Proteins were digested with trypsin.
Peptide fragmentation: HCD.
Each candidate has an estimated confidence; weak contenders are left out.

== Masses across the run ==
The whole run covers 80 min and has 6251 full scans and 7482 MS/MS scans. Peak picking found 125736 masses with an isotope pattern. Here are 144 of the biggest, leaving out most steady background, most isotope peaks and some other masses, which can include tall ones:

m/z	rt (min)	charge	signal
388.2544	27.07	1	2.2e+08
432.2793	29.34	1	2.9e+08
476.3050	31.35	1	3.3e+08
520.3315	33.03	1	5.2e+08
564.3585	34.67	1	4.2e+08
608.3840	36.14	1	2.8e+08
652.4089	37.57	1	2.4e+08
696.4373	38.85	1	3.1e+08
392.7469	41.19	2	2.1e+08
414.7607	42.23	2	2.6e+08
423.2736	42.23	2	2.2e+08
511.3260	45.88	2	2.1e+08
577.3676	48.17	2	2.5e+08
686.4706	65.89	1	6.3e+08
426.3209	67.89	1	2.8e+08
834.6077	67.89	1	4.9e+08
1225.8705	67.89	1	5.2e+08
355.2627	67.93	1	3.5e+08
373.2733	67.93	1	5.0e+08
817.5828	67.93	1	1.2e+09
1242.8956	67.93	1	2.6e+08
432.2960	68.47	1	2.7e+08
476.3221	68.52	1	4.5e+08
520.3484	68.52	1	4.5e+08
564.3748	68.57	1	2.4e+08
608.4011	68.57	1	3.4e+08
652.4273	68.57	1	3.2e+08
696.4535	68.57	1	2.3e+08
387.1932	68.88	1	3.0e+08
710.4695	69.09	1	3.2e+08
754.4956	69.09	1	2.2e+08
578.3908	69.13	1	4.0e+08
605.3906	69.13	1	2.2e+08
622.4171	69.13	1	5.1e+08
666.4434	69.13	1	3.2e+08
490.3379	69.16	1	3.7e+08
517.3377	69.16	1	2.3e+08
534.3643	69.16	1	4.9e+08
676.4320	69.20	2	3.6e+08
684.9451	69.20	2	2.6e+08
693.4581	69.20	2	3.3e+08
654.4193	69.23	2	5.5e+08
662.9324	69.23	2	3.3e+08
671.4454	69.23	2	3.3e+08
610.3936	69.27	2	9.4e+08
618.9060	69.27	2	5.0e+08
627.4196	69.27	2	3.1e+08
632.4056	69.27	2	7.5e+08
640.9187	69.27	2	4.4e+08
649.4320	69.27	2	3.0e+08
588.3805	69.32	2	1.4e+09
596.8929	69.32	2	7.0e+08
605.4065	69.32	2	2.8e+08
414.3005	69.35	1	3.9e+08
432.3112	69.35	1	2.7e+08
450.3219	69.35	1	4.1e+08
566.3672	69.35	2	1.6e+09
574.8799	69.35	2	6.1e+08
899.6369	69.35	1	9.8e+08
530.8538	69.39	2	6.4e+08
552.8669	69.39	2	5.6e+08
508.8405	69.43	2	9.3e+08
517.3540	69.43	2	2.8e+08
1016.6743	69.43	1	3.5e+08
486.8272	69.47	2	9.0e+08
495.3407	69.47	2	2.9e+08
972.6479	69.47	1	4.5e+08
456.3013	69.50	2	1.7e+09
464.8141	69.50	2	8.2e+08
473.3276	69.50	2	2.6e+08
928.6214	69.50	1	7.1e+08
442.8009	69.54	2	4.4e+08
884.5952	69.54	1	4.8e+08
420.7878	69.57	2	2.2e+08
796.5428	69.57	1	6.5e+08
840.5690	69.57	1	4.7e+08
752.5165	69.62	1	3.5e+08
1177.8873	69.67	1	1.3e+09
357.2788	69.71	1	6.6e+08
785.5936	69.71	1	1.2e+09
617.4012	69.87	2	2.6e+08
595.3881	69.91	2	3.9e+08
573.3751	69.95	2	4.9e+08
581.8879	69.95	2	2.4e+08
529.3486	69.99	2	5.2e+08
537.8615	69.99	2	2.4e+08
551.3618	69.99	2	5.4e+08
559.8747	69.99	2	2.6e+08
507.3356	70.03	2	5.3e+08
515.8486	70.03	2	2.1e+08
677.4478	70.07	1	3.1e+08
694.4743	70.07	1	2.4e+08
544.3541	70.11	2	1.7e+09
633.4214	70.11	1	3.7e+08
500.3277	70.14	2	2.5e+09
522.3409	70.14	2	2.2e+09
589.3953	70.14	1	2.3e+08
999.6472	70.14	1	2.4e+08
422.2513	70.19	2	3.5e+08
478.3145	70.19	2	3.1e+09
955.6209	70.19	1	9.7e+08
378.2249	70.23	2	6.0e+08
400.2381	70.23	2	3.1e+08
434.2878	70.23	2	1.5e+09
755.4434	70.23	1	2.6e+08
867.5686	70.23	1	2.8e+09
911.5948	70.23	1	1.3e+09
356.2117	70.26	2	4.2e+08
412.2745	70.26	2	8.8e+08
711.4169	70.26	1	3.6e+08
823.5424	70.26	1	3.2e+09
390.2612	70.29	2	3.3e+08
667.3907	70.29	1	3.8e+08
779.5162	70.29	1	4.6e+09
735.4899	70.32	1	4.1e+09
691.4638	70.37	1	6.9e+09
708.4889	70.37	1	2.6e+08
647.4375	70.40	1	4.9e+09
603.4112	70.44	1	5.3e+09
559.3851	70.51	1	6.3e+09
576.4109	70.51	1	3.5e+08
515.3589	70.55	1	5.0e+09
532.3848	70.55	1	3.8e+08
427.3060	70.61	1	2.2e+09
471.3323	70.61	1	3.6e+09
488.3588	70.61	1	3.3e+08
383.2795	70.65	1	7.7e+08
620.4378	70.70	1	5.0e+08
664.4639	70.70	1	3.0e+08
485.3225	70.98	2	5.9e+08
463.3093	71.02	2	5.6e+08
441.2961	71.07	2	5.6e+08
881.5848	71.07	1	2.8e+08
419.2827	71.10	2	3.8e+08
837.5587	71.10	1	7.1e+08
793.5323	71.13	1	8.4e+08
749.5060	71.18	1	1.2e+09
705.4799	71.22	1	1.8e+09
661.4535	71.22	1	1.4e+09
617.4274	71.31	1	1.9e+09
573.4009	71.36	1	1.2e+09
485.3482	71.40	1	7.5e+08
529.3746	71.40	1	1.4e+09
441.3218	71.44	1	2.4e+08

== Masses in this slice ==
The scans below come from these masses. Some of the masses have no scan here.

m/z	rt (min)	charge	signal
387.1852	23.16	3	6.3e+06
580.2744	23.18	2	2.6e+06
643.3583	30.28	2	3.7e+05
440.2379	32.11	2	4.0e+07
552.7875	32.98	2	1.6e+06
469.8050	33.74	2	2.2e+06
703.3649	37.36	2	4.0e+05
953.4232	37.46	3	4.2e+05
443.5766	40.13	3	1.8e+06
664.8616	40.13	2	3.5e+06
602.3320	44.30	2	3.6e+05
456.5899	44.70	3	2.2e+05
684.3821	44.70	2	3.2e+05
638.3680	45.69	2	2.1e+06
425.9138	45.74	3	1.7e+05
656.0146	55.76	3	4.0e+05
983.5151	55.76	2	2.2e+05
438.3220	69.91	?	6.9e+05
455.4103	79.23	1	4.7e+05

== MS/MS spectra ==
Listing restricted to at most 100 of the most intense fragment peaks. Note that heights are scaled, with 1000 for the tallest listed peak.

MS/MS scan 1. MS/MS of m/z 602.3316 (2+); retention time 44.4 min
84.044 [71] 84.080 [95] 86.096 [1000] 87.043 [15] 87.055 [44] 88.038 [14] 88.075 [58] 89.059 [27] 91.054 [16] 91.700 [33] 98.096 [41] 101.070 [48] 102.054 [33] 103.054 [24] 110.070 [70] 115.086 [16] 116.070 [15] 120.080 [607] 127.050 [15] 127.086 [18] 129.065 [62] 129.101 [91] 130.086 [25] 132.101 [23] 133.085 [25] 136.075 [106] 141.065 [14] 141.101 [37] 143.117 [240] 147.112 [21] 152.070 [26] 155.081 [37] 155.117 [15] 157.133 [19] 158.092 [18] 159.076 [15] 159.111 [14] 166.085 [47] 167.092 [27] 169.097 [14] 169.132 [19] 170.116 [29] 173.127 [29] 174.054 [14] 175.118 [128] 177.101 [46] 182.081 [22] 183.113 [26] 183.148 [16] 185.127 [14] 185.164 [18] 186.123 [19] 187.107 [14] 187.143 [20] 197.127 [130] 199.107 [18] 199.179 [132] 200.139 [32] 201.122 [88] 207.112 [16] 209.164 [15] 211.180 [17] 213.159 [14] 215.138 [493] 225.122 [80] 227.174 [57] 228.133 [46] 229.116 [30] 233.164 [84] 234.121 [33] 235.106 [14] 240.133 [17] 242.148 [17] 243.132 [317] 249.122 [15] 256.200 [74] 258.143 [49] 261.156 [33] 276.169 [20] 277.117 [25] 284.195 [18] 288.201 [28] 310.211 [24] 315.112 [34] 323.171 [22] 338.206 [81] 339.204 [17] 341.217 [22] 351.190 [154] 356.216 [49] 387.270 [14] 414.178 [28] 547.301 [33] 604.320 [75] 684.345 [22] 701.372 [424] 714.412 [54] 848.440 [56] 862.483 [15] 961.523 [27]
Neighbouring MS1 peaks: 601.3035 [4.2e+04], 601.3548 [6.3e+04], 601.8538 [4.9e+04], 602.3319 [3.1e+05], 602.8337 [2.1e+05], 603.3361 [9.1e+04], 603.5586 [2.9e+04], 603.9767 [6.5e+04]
Candidate: EILFPGC[Carbamidomethyl]VLR [0.99]
What each peak is: 86.096 is L/I immonium, 120.080 is F immonium, 215.138 is a2, 701.372 is y6, 243.132 is b2, 351.190 is y6(2+), 199.179 is internal IL-28, 175.118 is y1, 233.164 is internal LF-28, 338.206 is b3-18, 225.122 is b2-18, 604.320 is y5, 84.044 is E-18 immonium, 227.174 is internal IL, 848.440 is y7, 356.216 is b3, 155.081 is internal PG, 315.112 is internal PGC[Carbamidomethyl], 261.156 is internal LF, 102.054 is a1, 547.301 is y4, 414.178 is internal PGC[Carbamidomethyl]V, 288.201 is y2, 961.523 is y8, 684.345 is y6-17, 127.086 is internal PG-28, 185.164 is internal VL-28, 158.092 is y1-17, 387.270 is y3, 213.159 is internal VL

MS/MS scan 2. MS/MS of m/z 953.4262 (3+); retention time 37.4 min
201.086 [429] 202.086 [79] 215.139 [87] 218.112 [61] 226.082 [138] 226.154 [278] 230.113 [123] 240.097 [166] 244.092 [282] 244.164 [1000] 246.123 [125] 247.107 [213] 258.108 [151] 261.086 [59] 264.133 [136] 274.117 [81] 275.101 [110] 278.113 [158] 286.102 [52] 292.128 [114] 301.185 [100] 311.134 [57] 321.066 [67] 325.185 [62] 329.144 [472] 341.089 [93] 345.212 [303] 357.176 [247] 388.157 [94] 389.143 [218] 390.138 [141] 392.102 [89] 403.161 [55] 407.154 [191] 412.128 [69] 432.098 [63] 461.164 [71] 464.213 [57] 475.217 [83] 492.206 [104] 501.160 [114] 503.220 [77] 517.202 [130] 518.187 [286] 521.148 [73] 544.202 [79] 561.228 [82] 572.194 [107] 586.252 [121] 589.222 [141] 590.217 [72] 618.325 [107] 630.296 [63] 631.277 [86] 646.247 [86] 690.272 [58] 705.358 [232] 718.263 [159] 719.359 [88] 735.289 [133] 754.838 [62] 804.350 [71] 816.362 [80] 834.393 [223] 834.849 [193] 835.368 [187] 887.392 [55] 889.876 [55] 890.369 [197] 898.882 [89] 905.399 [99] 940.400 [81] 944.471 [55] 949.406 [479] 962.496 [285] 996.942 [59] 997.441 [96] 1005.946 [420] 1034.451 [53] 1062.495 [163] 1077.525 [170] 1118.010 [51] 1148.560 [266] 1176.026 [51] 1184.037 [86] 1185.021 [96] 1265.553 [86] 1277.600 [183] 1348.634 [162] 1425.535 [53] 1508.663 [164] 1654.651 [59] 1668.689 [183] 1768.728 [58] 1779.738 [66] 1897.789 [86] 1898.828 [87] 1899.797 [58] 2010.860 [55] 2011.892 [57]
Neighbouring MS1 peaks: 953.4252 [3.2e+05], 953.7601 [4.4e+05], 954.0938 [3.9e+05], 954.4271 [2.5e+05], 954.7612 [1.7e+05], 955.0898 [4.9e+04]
Candidate: AEQYNEILTQC[Carbamidomethyl]C[Carbamidomethyl]AEADKESC[Carbamidomethyl]LTPK [0.99]
What each peak is: 244.164 is y2, 949.406 is y16(2+), 329.144 is b3, 201.086 is b2, 1005.946 is y17(2+), 345.212 is y3, 962.496 is y8, 244.092 is internal NE, 226.154 is y2-18, 1148.560 is y10, 357.176 is internal NEI, 705.358 is y6, 834.393 is y7, 389.143 is internal YNE-18, 890.369 is y15-17(2+), 834.849 is y14(2+), 407.154 is internal YNE, 1668.689 is y14, 1277.600 is y11, 1077.525 is y9, 240.097 is internal EQ-18, 1508.663 is y13, 1062.495 is b9, 1348.634 is y12, 718.263 is b6-17, 278.113 is internal YN, 258.108 is internal EQ, 589.222 is b5-17, 226.082 is internal NE-18, 264.133 is internal QY-28, 735.289 is b6, 230.113 is internal TQ, 292.128 is internal QY, 618.325 is y5, 492.206 is b4, 997.441 is y17-17(2+), 898.882 is y15(2+), 392.102 is internal C[Carbamidomethyl]C[Carbamidomethyl]A, 215.139 is internal LT, 1184.037 is y20(2+), 1265.553 is y21(2+), 1897.789 is y16, 940.400 is y16-18(2+), 521.148 is internal C[Carbamidomethyl]C[Carbamidomethyl]AE, 321.066 is internal C[Carbamidomethyl]C[Carbamidomethyl], 1779.738 is y15-17, 630.296 is y11-18(2+), 754.838 is y13(2+), 996.942 is y17-18(2+), 311.134 is b3-18, 464.213 is a4, 889.876 is y15-18(2+), 944.471 is y8-18, 2010.860 is y17, 1118.010 is y19-18(2+)

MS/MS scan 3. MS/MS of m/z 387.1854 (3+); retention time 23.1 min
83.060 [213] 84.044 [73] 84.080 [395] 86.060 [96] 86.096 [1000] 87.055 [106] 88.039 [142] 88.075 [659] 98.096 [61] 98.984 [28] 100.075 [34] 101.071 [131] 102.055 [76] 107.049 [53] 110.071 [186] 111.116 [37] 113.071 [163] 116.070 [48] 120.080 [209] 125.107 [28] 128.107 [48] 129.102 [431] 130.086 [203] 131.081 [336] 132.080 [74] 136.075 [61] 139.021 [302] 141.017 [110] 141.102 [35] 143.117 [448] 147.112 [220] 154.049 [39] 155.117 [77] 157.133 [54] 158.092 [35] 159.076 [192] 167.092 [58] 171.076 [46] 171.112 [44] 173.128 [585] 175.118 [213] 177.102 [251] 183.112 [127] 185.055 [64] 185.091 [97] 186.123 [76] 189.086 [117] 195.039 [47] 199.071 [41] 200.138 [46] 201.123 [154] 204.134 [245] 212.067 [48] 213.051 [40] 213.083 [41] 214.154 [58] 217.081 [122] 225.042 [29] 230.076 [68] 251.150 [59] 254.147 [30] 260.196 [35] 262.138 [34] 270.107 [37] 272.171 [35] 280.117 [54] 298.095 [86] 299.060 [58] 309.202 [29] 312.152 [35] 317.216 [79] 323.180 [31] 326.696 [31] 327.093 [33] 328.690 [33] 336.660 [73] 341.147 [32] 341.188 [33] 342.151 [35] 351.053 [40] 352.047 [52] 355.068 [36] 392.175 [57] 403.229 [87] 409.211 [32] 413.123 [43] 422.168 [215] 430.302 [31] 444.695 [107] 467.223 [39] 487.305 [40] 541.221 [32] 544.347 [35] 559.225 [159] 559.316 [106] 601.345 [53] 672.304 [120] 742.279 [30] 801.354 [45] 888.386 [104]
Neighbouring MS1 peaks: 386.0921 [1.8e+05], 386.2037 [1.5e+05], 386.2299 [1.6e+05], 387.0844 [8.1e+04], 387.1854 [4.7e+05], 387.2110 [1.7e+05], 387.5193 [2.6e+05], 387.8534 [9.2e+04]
Candidate: ASLSELHC[Carbamidomethyl]DK [0.99]
What each peak is: 86.096 is L/I immonium, 129.102 is y1-18, 84.080 is K-17 immonium, 131.081 is a2, 147.112 is y1, 422.168 is y3, 130.086 is y1-17, 159.076 is b2, 110.071 is H immonium, 559.225 is y4, 88.039 is D immonium, 672.304 is y5, 444.695 is y7(2+), 888.386 is y7, 102.055 is E immonium, 336.660 is y5(2+), 84.044 is E-18 immonium, 392.175 is y6-18(2+), 280.117 is y4(2+), 801.354 is y6, 413.123 is internal HC[Carbamidomethyl]D, 467.223 is internal SELH, 262.138 is y2, 541.221 is y4-18, 254.147 is b3-18

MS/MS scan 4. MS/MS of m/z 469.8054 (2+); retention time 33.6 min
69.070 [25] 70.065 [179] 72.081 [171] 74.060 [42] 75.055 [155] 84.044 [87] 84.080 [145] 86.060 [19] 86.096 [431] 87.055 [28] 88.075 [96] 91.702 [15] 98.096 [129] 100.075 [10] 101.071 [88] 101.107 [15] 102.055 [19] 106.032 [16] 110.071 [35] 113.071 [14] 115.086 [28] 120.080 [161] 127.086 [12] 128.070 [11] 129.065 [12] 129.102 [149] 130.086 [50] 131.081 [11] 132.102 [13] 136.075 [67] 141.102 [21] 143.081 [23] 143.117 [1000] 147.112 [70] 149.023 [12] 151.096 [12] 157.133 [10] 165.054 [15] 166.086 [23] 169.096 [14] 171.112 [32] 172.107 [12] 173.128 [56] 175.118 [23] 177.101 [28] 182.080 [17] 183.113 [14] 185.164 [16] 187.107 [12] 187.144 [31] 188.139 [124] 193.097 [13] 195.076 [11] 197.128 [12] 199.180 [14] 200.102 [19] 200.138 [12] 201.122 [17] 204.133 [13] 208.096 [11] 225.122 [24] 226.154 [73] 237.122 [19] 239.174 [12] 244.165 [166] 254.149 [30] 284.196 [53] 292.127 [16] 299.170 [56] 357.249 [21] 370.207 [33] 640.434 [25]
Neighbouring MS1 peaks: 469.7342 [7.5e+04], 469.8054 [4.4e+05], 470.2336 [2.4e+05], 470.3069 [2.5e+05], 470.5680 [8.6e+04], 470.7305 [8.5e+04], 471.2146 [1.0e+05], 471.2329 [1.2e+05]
Candidate: unassigned

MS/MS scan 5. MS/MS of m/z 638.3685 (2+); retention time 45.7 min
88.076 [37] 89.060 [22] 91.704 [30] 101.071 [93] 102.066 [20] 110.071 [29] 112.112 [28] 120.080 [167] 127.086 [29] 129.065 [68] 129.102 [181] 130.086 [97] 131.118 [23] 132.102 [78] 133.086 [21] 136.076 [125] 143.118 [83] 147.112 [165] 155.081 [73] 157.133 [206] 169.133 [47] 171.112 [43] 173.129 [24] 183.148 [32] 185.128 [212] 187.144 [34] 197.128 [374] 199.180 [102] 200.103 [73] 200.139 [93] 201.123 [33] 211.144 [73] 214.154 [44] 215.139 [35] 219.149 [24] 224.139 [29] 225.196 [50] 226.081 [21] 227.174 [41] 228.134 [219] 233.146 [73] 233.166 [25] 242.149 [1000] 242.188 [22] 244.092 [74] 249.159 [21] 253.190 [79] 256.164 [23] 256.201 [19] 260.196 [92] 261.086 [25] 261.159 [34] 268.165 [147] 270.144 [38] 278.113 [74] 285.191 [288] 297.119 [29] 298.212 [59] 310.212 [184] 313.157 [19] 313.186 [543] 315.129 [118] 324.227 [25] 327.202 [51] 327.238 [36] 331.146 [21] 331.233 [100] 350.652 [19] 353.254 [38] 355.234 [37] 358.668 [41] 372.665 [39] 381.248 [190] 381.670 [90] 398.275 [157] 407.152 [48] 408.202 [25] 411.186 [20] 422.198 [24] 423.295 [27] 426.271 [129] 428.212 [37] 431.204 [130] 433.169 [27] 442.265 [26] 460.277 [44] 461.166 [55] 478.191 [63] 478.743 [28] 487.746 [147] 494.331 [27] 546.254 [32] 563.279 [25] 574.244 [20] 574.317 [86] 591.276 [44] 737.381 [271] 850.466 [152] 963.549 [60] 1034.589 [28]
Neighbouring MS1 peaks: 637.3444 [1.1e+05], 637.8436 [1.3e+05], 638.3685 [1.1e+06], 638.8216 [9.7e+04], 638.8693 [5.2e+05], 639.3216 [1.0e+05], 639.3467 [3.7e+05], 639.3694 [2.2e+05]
Candidate: GALALIYNEALK [0.99]
What each peak is: 242.149 is b3, 313.186 is b4, 285.191 is a4, 737.381 is y6, 129.102 is y1-18, 147.112 is y1, 398.275 is a5, 850.466 is y7, 426.271 is b5, 136.076 is Y immonium, 315.129 is internal NEA, 331.233 is y3, 130.086 is y1-17, 101.071 is a2, 260.196 is y2, 574.317 is y5, 129.065 is b2, 478.191 is internal YNEA, 963.549 is y8, 298.212 is internal LAL, 407.152 is internal YNE, 214.154 is a3, 460.277 is y4, 428.212 is internal NEAL, 297.119 is internal NEA-18, 224.139 is b3-18, 1034.589 is y9, 442.265 is y4-18, 256.164 is internal ALA, 242.188 is y2-18

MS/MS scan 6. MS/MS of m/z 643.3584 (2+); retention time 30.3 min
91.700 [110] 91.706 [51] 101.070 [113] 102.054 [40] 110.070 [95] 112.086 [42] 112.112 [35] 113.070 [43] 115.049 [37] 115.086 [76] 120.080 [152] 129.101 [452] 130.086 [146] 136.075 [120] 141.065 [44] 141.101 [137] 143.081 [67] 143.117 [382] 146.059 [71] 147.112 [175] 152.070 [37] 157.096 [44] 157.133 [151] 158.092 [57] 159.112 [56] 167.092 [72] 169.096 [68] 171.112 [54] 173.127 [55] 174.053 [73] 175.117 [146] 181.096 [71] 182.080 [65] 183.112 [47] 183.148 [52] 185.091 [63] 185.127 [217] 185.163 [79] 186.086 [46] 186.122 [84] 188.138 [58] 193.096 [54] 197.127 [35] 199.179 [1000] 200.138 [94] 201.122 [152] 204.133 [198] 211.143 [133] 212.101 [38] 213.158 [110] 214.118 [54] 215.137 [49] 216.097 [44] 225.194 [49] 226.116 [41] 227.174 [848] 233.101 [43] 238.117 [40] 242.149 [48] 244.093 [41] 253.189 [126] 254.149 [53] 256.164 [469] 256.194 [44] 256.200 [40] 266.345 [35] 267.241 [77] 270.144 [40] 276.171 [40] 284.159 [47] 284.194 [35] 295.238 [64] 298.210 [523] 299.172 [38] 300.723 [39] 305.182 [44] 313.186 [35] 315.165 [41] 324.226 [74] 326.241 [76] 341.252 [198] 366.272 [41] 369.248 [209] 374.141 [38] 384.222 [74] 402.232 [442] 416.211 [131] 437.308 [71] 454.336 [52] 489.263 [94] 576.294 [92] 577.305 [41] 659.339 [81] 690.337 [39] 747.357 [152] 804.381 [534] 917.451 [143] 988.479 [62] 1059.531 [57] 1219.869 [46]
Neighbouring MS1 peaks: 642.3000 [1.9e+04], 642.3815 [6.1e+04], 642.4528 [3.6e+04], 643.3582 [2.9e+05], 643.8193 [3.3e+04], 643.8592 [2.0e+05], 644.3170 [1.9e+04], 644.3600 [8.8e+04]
Candidate: LLAALGGNSSPSAK [0.99]
What each peak is: 199.179 is a2, 227.174 is b2, 804.381 is y9, 298.210 is b3, 256.164 is internal LAA, 129.101 is y1-18, 402.232 is y4, 143.117 is internal LG-28, 185.127 is internal LA, 369.248 is b4, 341.252 is a4, 147.112 is y1, 747.357 is y8, 201.122 is y2-17, 157.133 is internal LA-28, 130.086 is y1-17, 200.138 is y2-18, 489.263 is y5, 576.294 is y6, 115.086 is internal AA-28, 384.222 is y4-18, 143.081 is internal AA, 185.091 is internal SP, 1059.531 is y12, 171.112 is internal LG, 242.149 is internal ALG, 157.096 is internal SP-28, 305.182 is y3, 690.337 is y7, 299.172 is internal ALGG, 115.049 is internal GG, 313.186 is internal AALG

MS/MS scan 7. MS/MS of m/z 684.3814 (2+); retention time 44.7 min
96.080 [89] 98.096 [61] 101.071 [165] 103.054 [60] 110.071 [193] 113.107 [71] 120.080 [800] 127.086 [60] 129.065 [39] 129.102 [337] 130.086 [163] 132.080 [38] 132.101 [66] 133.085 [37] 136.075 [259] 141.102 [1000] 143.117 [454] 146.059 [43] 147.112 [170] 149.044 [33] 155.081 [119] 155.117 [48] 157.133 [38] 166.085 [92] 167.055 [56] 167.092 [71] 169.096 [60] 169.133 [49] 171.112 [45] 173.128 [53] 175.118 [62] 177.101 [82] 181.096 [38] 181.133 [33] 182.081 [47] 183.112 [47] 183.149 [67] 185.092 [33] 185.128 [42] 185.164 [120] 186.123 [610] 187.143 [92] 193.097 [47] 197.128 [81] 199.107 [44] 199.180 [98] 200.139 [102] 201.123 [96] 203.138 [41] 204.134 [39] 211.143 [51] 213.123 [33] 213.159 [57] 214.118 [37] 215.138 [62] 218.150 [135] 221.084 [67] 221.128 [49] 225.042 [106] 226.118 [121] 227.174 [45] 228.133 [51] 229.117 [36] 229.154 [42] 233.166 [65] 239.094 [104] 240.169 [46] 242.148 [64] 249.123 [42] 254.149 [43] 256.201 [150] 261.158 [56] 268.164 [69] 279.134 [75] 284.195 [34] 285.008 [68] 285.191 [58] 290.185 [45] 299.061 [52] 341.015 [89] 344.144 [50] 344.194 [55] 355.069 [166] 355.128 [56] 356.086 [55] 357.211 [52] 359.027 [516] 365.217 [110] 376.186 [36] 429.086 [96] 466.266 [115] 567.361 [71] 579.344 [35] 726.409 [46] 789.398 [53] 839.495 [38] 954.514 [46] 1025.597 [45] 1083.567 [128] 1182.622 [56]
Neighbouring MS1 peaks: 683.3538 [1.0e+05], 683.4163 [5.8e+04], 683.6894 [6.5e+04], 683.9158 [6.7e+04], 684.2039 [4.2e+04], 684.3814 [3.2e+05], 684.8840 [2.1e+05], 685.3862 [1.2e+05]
Candidate: [Carbamidomethyl]-KVEDLFLTFAK [0.85] or K[Carbamidomethyl]VEDLFLTFAK [0.05]
The doubt is over which residue is modified.
What each peak is (first sequence): 120.080 is F immonium, 186.123 is b1, 129.102 is y1-18, 147.112 is y1, 130.086 is y1-17, 218.150 is y2, 1083.567 is y9, 466.266 is y4, 365.217 is y3, 200.139 is y2-18, 201.123 is y2-17, 268.164 is b2-17, 285.191 is b2, 1182.622 is y10, 789.398 is b6, 344.144 is internal VED, 726.409 is y6, 954.514 is y8, 839.495 is y7, 376.186 is internal DLF, 579.344 is y5

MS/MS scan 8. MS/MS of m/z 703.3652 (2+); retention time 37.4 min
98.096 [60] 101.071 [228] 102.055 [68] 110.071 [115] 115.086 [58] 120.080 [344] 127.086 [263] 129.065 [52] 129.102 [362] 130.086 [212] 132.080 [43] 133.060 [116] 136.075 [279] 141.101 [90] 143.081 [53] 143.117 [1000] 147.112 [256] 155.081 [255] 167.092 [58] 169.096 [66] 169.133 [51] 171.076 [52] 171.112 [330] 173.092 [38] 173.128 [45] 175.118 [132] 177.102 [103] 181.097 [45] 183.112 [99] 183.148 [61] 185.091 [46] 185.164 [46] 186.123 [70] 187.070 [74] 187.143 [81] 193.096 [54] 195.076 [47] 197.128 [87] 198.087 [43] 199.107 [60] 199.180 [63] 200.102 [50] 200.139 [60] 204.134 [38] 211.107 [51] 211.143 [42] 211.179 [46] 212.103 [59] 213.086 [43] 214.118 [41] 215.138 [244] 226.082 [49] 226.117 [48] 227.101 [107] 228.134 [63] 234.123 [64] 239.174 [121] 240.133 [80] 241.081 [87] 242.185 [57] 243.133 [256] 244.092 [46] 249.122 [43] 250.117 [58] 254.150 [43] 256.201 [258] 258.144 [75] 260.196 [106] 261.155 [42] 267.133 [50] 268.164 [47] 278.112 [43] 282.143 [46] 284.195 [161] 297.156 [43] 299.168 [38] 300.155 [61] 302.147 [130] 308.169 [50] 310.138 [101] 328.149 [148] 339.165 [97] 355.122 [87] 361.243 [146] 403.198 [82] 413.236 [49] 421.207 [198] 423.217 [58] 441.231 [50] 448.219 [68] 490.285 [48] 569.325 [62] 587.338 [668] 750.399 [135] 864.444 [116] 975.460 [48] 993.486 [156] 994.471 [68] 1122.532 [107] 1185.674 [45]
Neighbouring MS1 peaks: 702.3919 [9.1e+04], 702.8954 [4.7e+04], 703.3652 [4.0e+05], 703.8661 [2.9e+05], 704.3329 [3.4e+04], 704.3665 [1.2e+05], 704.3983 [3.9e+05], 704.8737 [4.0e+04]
Candidate: GLLEENYPETLK [0.99]
What each peak is: 143.117 is a2, 587.338 is y5, 129.102 is y1-18, 171.112 is b2, 136.075 is Y immonium, 256.201 is a3, 147.112 is y1, 130.086 is y1-17, 284.195 is b3, 993.486 is y8, 328.149 is internal PET, 361.243 is y3, 750.399 is y6, 864.444 is y7, 1122.532 is y9, 260.196 is y2, 310.138 is internal PET-18, 102.055 is E immonium, 569.325 is y5-18, 242.185 is y2-18, 441.231 is internal PETL, 413.236 is b4, 490.285 is y4

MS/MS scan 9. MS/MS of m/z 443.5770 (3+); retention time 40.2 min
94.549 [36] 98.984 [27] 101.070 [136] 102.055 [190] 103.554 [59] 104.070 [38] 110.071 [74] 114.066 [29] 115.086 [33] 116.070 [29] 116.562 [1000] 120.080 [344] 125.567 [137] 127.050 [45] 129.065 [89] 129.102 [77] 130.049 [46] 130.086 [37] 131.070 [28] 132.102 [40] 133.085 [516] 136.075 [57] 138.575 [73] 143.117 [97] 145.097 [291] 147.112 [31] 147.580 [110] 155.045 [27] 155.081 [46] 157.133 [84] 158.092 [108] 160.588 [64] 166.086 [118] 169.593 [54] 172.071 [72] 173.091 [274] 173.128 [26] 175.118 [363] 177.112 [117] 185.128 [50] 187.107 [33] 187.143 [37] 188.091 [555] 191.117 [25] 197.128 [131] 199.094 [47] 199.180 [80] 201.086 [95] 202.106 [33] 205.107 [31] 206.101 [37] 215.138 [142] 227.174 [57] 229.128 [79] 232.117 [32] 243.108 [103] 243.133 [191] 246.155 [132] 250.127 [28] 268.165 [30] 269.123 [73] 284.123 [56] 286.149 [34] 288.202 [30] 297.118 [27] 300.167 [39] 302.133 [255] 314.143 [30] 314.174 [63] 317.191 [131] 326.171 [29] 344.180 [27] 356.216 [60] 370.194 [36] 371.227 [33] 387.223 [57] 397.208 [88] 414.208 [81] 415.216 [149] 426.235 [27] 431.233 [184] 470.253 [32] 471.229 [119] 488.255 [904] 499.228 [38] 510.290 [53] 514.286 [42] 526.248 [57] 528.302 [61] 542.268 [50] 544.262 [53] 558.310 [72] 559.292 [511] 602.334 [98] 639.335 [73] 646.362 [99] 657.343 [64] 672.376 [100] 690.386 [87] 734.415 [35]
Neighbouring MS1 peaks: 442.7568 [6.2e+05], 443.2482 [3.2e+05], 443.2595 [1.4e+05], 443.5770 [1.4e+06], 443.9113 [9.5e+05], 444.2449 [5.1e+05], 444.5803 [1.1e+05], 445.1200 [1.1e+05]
Candidate: TAEILELAGNAAR [0.99]
What each peak is: 488.255 is y5, 559.292 is y6, 175.118 is y1, 145.097 is a2, 173.091 is b2, 302.133 is b3, 102.055 is E immonium, 431.233 is y4, 415.216 is b4, 246.155 is y2, 317.191 is y3, 471.229 is y5-17, 158.092 is y1-17, 243.108 is internal AGN, 672.376 is y7, 397.208 is b4-18, 414.208 is y4-17, 229.128 is y2-17, 639.335 is b6-18, 657.343 is b6, 528.302 is b5, 356.216 is internal EIL, 387.223 is a4, 284.123 is b3-18, 510.290 is b5-18, 542.268 is y6-17, 155.081 is b2-18, 300.167 is y3-17, 314.143 is internal AGNA

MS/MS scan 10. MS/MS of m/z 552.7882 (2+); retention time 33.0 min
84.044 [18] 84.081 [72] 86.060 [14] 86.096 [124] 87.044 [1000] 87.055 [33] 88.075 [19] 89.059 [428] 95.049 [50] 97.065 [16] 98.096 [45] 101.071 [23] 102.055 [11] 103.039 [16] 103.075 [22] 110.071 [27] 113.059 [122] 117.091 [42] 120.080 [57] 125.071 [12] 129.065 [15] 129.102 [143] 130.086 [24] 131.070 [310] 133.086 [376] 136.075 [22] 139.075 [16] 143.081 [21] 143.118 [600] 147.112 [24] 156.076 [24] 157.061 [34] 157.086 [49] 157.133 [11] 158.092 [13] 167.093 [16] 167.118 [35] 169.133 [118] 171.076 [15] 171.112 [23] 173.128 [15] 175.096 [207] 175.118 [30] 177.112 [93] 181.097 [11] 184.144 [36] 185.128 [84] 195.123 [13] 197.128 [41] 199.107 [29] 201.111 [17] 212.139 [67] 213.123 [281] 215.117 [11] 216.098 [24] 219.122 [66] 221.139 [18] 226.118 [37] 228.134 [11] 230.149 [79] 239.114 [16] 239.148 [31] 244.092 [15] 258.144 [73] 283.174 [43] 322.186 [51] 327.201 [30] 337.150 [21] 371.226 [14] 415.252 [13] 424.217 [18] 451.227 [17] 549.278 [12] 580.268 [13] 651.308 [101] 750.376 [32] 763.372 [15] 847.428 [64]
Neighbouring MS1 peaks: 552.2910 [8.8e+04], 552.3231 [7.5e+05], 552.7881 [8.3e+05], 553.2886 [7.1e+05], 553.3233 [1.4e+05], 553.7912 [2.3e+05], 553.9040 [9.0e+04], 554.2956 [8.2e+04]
Candidate: [Carbamidomethyl]-LSPVAEEFR [0.75] or none of these [0.25]
What each peak is: 143.118 is a1, 86.096 is L/I immonium, 651.308 is y5, 230.149 is a2, 258.144 is b2, 847.428 is y7, 120.080 is F immonium, 322.186 is y2, 750.376 is y6, 327.201 is a3, 175.118 is y1, 171.112 is b1, 424.217 is y7(2+), 84.044 is E-18 immonium, 451.227 is y3, 158.092 is y1-17, 580.268 is y4, 102.055 is E immonium

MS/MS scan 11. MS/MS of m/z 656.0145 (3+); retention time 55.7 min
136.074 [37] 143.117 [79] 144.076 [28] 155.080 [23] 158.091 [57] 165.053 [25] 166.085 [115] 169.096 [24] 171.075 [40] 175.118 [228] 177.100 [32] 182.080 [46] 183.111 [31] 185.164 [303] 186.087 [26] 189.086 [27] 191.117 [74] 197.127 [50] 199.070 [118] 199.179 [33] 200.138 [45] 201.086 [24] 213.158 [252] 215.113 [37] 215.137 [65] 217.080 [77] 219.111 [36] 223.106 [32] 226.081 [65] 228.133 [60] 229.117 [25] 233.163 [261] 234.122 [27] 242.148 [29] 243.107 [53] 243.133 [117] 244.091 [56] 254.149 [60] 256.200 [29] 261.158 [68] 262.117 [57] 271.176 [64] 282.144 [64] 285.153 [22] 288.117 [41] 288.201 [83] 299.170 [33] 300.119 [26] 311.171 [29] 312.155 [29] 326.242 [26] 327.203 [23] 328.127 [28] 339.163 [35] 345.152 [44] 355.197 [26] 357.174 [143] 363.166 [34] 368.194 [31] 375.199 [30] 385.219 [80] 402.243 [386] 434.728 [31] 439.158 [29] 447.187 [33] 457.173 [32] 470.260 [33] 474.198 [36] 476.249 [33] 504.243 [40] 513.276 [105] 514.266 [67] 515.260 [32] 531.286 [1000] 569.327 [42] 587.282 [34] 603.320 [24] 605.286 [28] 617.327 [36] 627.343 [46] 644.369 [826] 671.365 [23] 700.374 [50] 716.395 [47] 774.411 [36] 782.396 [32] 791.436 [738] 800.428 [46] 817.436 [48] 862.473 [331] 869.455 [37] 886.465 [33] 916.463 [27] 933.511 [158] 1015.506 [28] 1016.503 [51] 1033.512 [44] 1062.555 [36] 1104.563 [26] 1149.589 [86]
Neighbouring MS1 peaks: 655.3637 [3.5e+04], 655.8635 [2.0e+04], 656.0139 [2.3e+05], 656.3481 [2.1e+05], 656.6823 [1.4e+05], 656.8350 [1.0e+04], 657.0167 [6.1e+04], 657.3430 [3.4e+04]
Candidate: VLLENFTSEAAFIENLR [0.99]
What each peak is: 531.286 is y4, 644.369 is y5, 791.436 is y6, 402.243 is y3, 862.473 is y7, 185.164 is a2, 233.163 is internal FI-28, 213.158 is b2, 175.118 is y1, 933.511 is y8, 357.174 is internal LEN, 199.070 is internal SE-18, 243.133 is internal LE, 513.276 is y4-18, 1149.589 is y10, 288.201 is y2, 385.219 is y3-17, 217.080 is internal SE, 191.117 is internal AF-28, 261.158 is internal FI, 215.137 is internal LE-28, 226.081 is internal EN-18, 271.176 is y2-17, 228.133 is internal NL, 158.091 is y1-17, 262.117 is internal NF, 244.091 is internal EN, 817.436 is b7, 716.395 is b6, 627.343 is y5-17, 200.138 is internal NL-28, 1033.512 is b9, 345.152 is internal NFT-18, 569.327 is b5, 288.117 is internal SEA, 504.243 is internal LENF, 171.075 is internal TS-18, 774.411 is y6-17, 219.111 is internal AF, 1062.555 is y9, 339.163 is internal LEN-18, 363.166 is internal NFT, 886.465 is b8-18, 470.260 is internal LLEN, 1015.506 is b9-18, 189.086 is internal TS, 234.122 is internal NF-28, 326.242 is b3, 201.086 is internal EA

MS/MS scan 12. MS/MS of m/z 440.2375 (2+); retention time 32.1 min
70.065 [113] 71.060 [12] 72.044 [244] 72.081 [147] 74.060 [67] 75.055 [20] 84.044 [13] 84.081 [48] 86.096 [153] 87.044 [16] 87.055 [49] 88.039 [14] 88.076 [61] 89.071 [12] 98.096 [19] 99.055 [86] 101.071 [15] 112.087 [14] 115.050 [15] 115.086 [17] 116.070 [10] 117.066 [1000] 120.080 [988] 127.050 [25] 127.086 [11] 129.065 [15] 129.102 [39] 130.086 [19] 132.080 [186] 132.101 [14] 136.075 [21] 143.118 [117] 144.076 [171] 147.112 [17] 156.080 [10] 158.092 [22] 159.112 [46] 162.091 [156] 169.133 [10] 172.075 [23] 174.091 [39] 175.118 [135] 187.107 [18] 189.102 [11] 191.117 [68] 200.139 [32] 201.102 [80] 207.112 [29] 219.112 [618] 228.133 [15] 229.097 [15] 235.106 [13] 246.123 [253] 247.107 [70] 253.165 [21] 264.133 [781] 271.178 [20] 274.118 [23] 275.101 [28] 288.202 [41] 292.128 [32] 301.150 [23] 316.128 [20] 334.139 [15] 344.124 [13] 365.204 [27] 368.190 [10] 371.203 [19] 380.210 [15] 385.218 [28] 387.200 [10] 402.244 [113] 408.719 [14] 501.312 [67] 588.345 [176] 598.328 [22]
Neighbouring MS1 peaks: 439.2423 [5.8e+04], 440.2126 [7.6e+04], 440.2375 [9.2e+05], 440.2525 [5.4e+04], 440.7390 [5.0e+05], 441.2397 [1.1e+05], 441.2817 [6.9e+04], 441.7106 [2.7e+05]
Candidate: [Carbamidomethyl]-SFSVNLR [0.75] or none of these [0.25]
What each peak is: 117.066 is a1, 120.080 is F immonium, 264.133 is a2, 588.345 is y5, 86.096 is L/I immonium, 72.081 is V immonium, 175.118 is y1, 402.244 is y3, 501.312 is y4, 87.055 is N immonium, 159.112 is internal SV-28, 288.202 is y2, 292.128 is b2, 200.139 is internal NL-28, 207.112 is internal FS-28, 385.218 is y3-17, 274.118 is b2-18, 301.150 is internal SVN, 158.092 is y1-17, 271.178 is y2-17, 187.107 is internal SV, 228.133 is internal NL, 112.087 is R-17 immonium, 235.106 is internal FS

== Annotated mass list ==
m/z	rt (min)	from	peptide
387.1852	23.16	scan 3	ASLSELHC[Carbamidomethyl]DK
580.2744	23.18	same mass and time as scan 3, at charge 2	ASLSELHC[Carbamidomethyl]DK
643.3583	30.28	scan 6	LLAALGGNSSPSAK
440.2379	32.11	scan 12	[Carbamidomethyl]-SFSVNLR (uncertain)
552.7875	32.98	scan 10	[Carbamidomethyl]-LSPVAEEFR (uncertain)
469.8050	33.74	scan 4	unknown
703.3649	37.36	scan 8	GLLEENYPETLK
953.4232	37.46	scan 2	AEQYNEILTQC[Carbamidomethyl]C[Carbamidomethyl]AEADKESC[Carbamidomethyl]LTPK
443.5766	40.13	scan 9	TAEILELAGNAAR
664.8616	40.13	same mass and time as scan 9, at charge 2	TAEILELAGNAAR
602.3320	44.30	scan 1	EILFPGC[Carbamidomethyl]VLR
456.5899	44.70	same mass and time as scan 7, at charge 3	[Carbamidomethyl]-KVEDLFLTFAK (site uncertain)
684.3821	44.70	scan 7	[Carbamidomethyl]-KVEDLFLTFAK (site uncertain)
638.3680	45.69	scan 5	GALALIYNEALK
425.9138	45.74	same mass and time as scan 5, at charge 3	GALALIYNEALK
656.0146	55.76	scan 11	VLLENFTSEAAFIENLR
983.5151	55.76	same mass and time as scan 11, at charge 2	VLLENFTSEAAFIENLR
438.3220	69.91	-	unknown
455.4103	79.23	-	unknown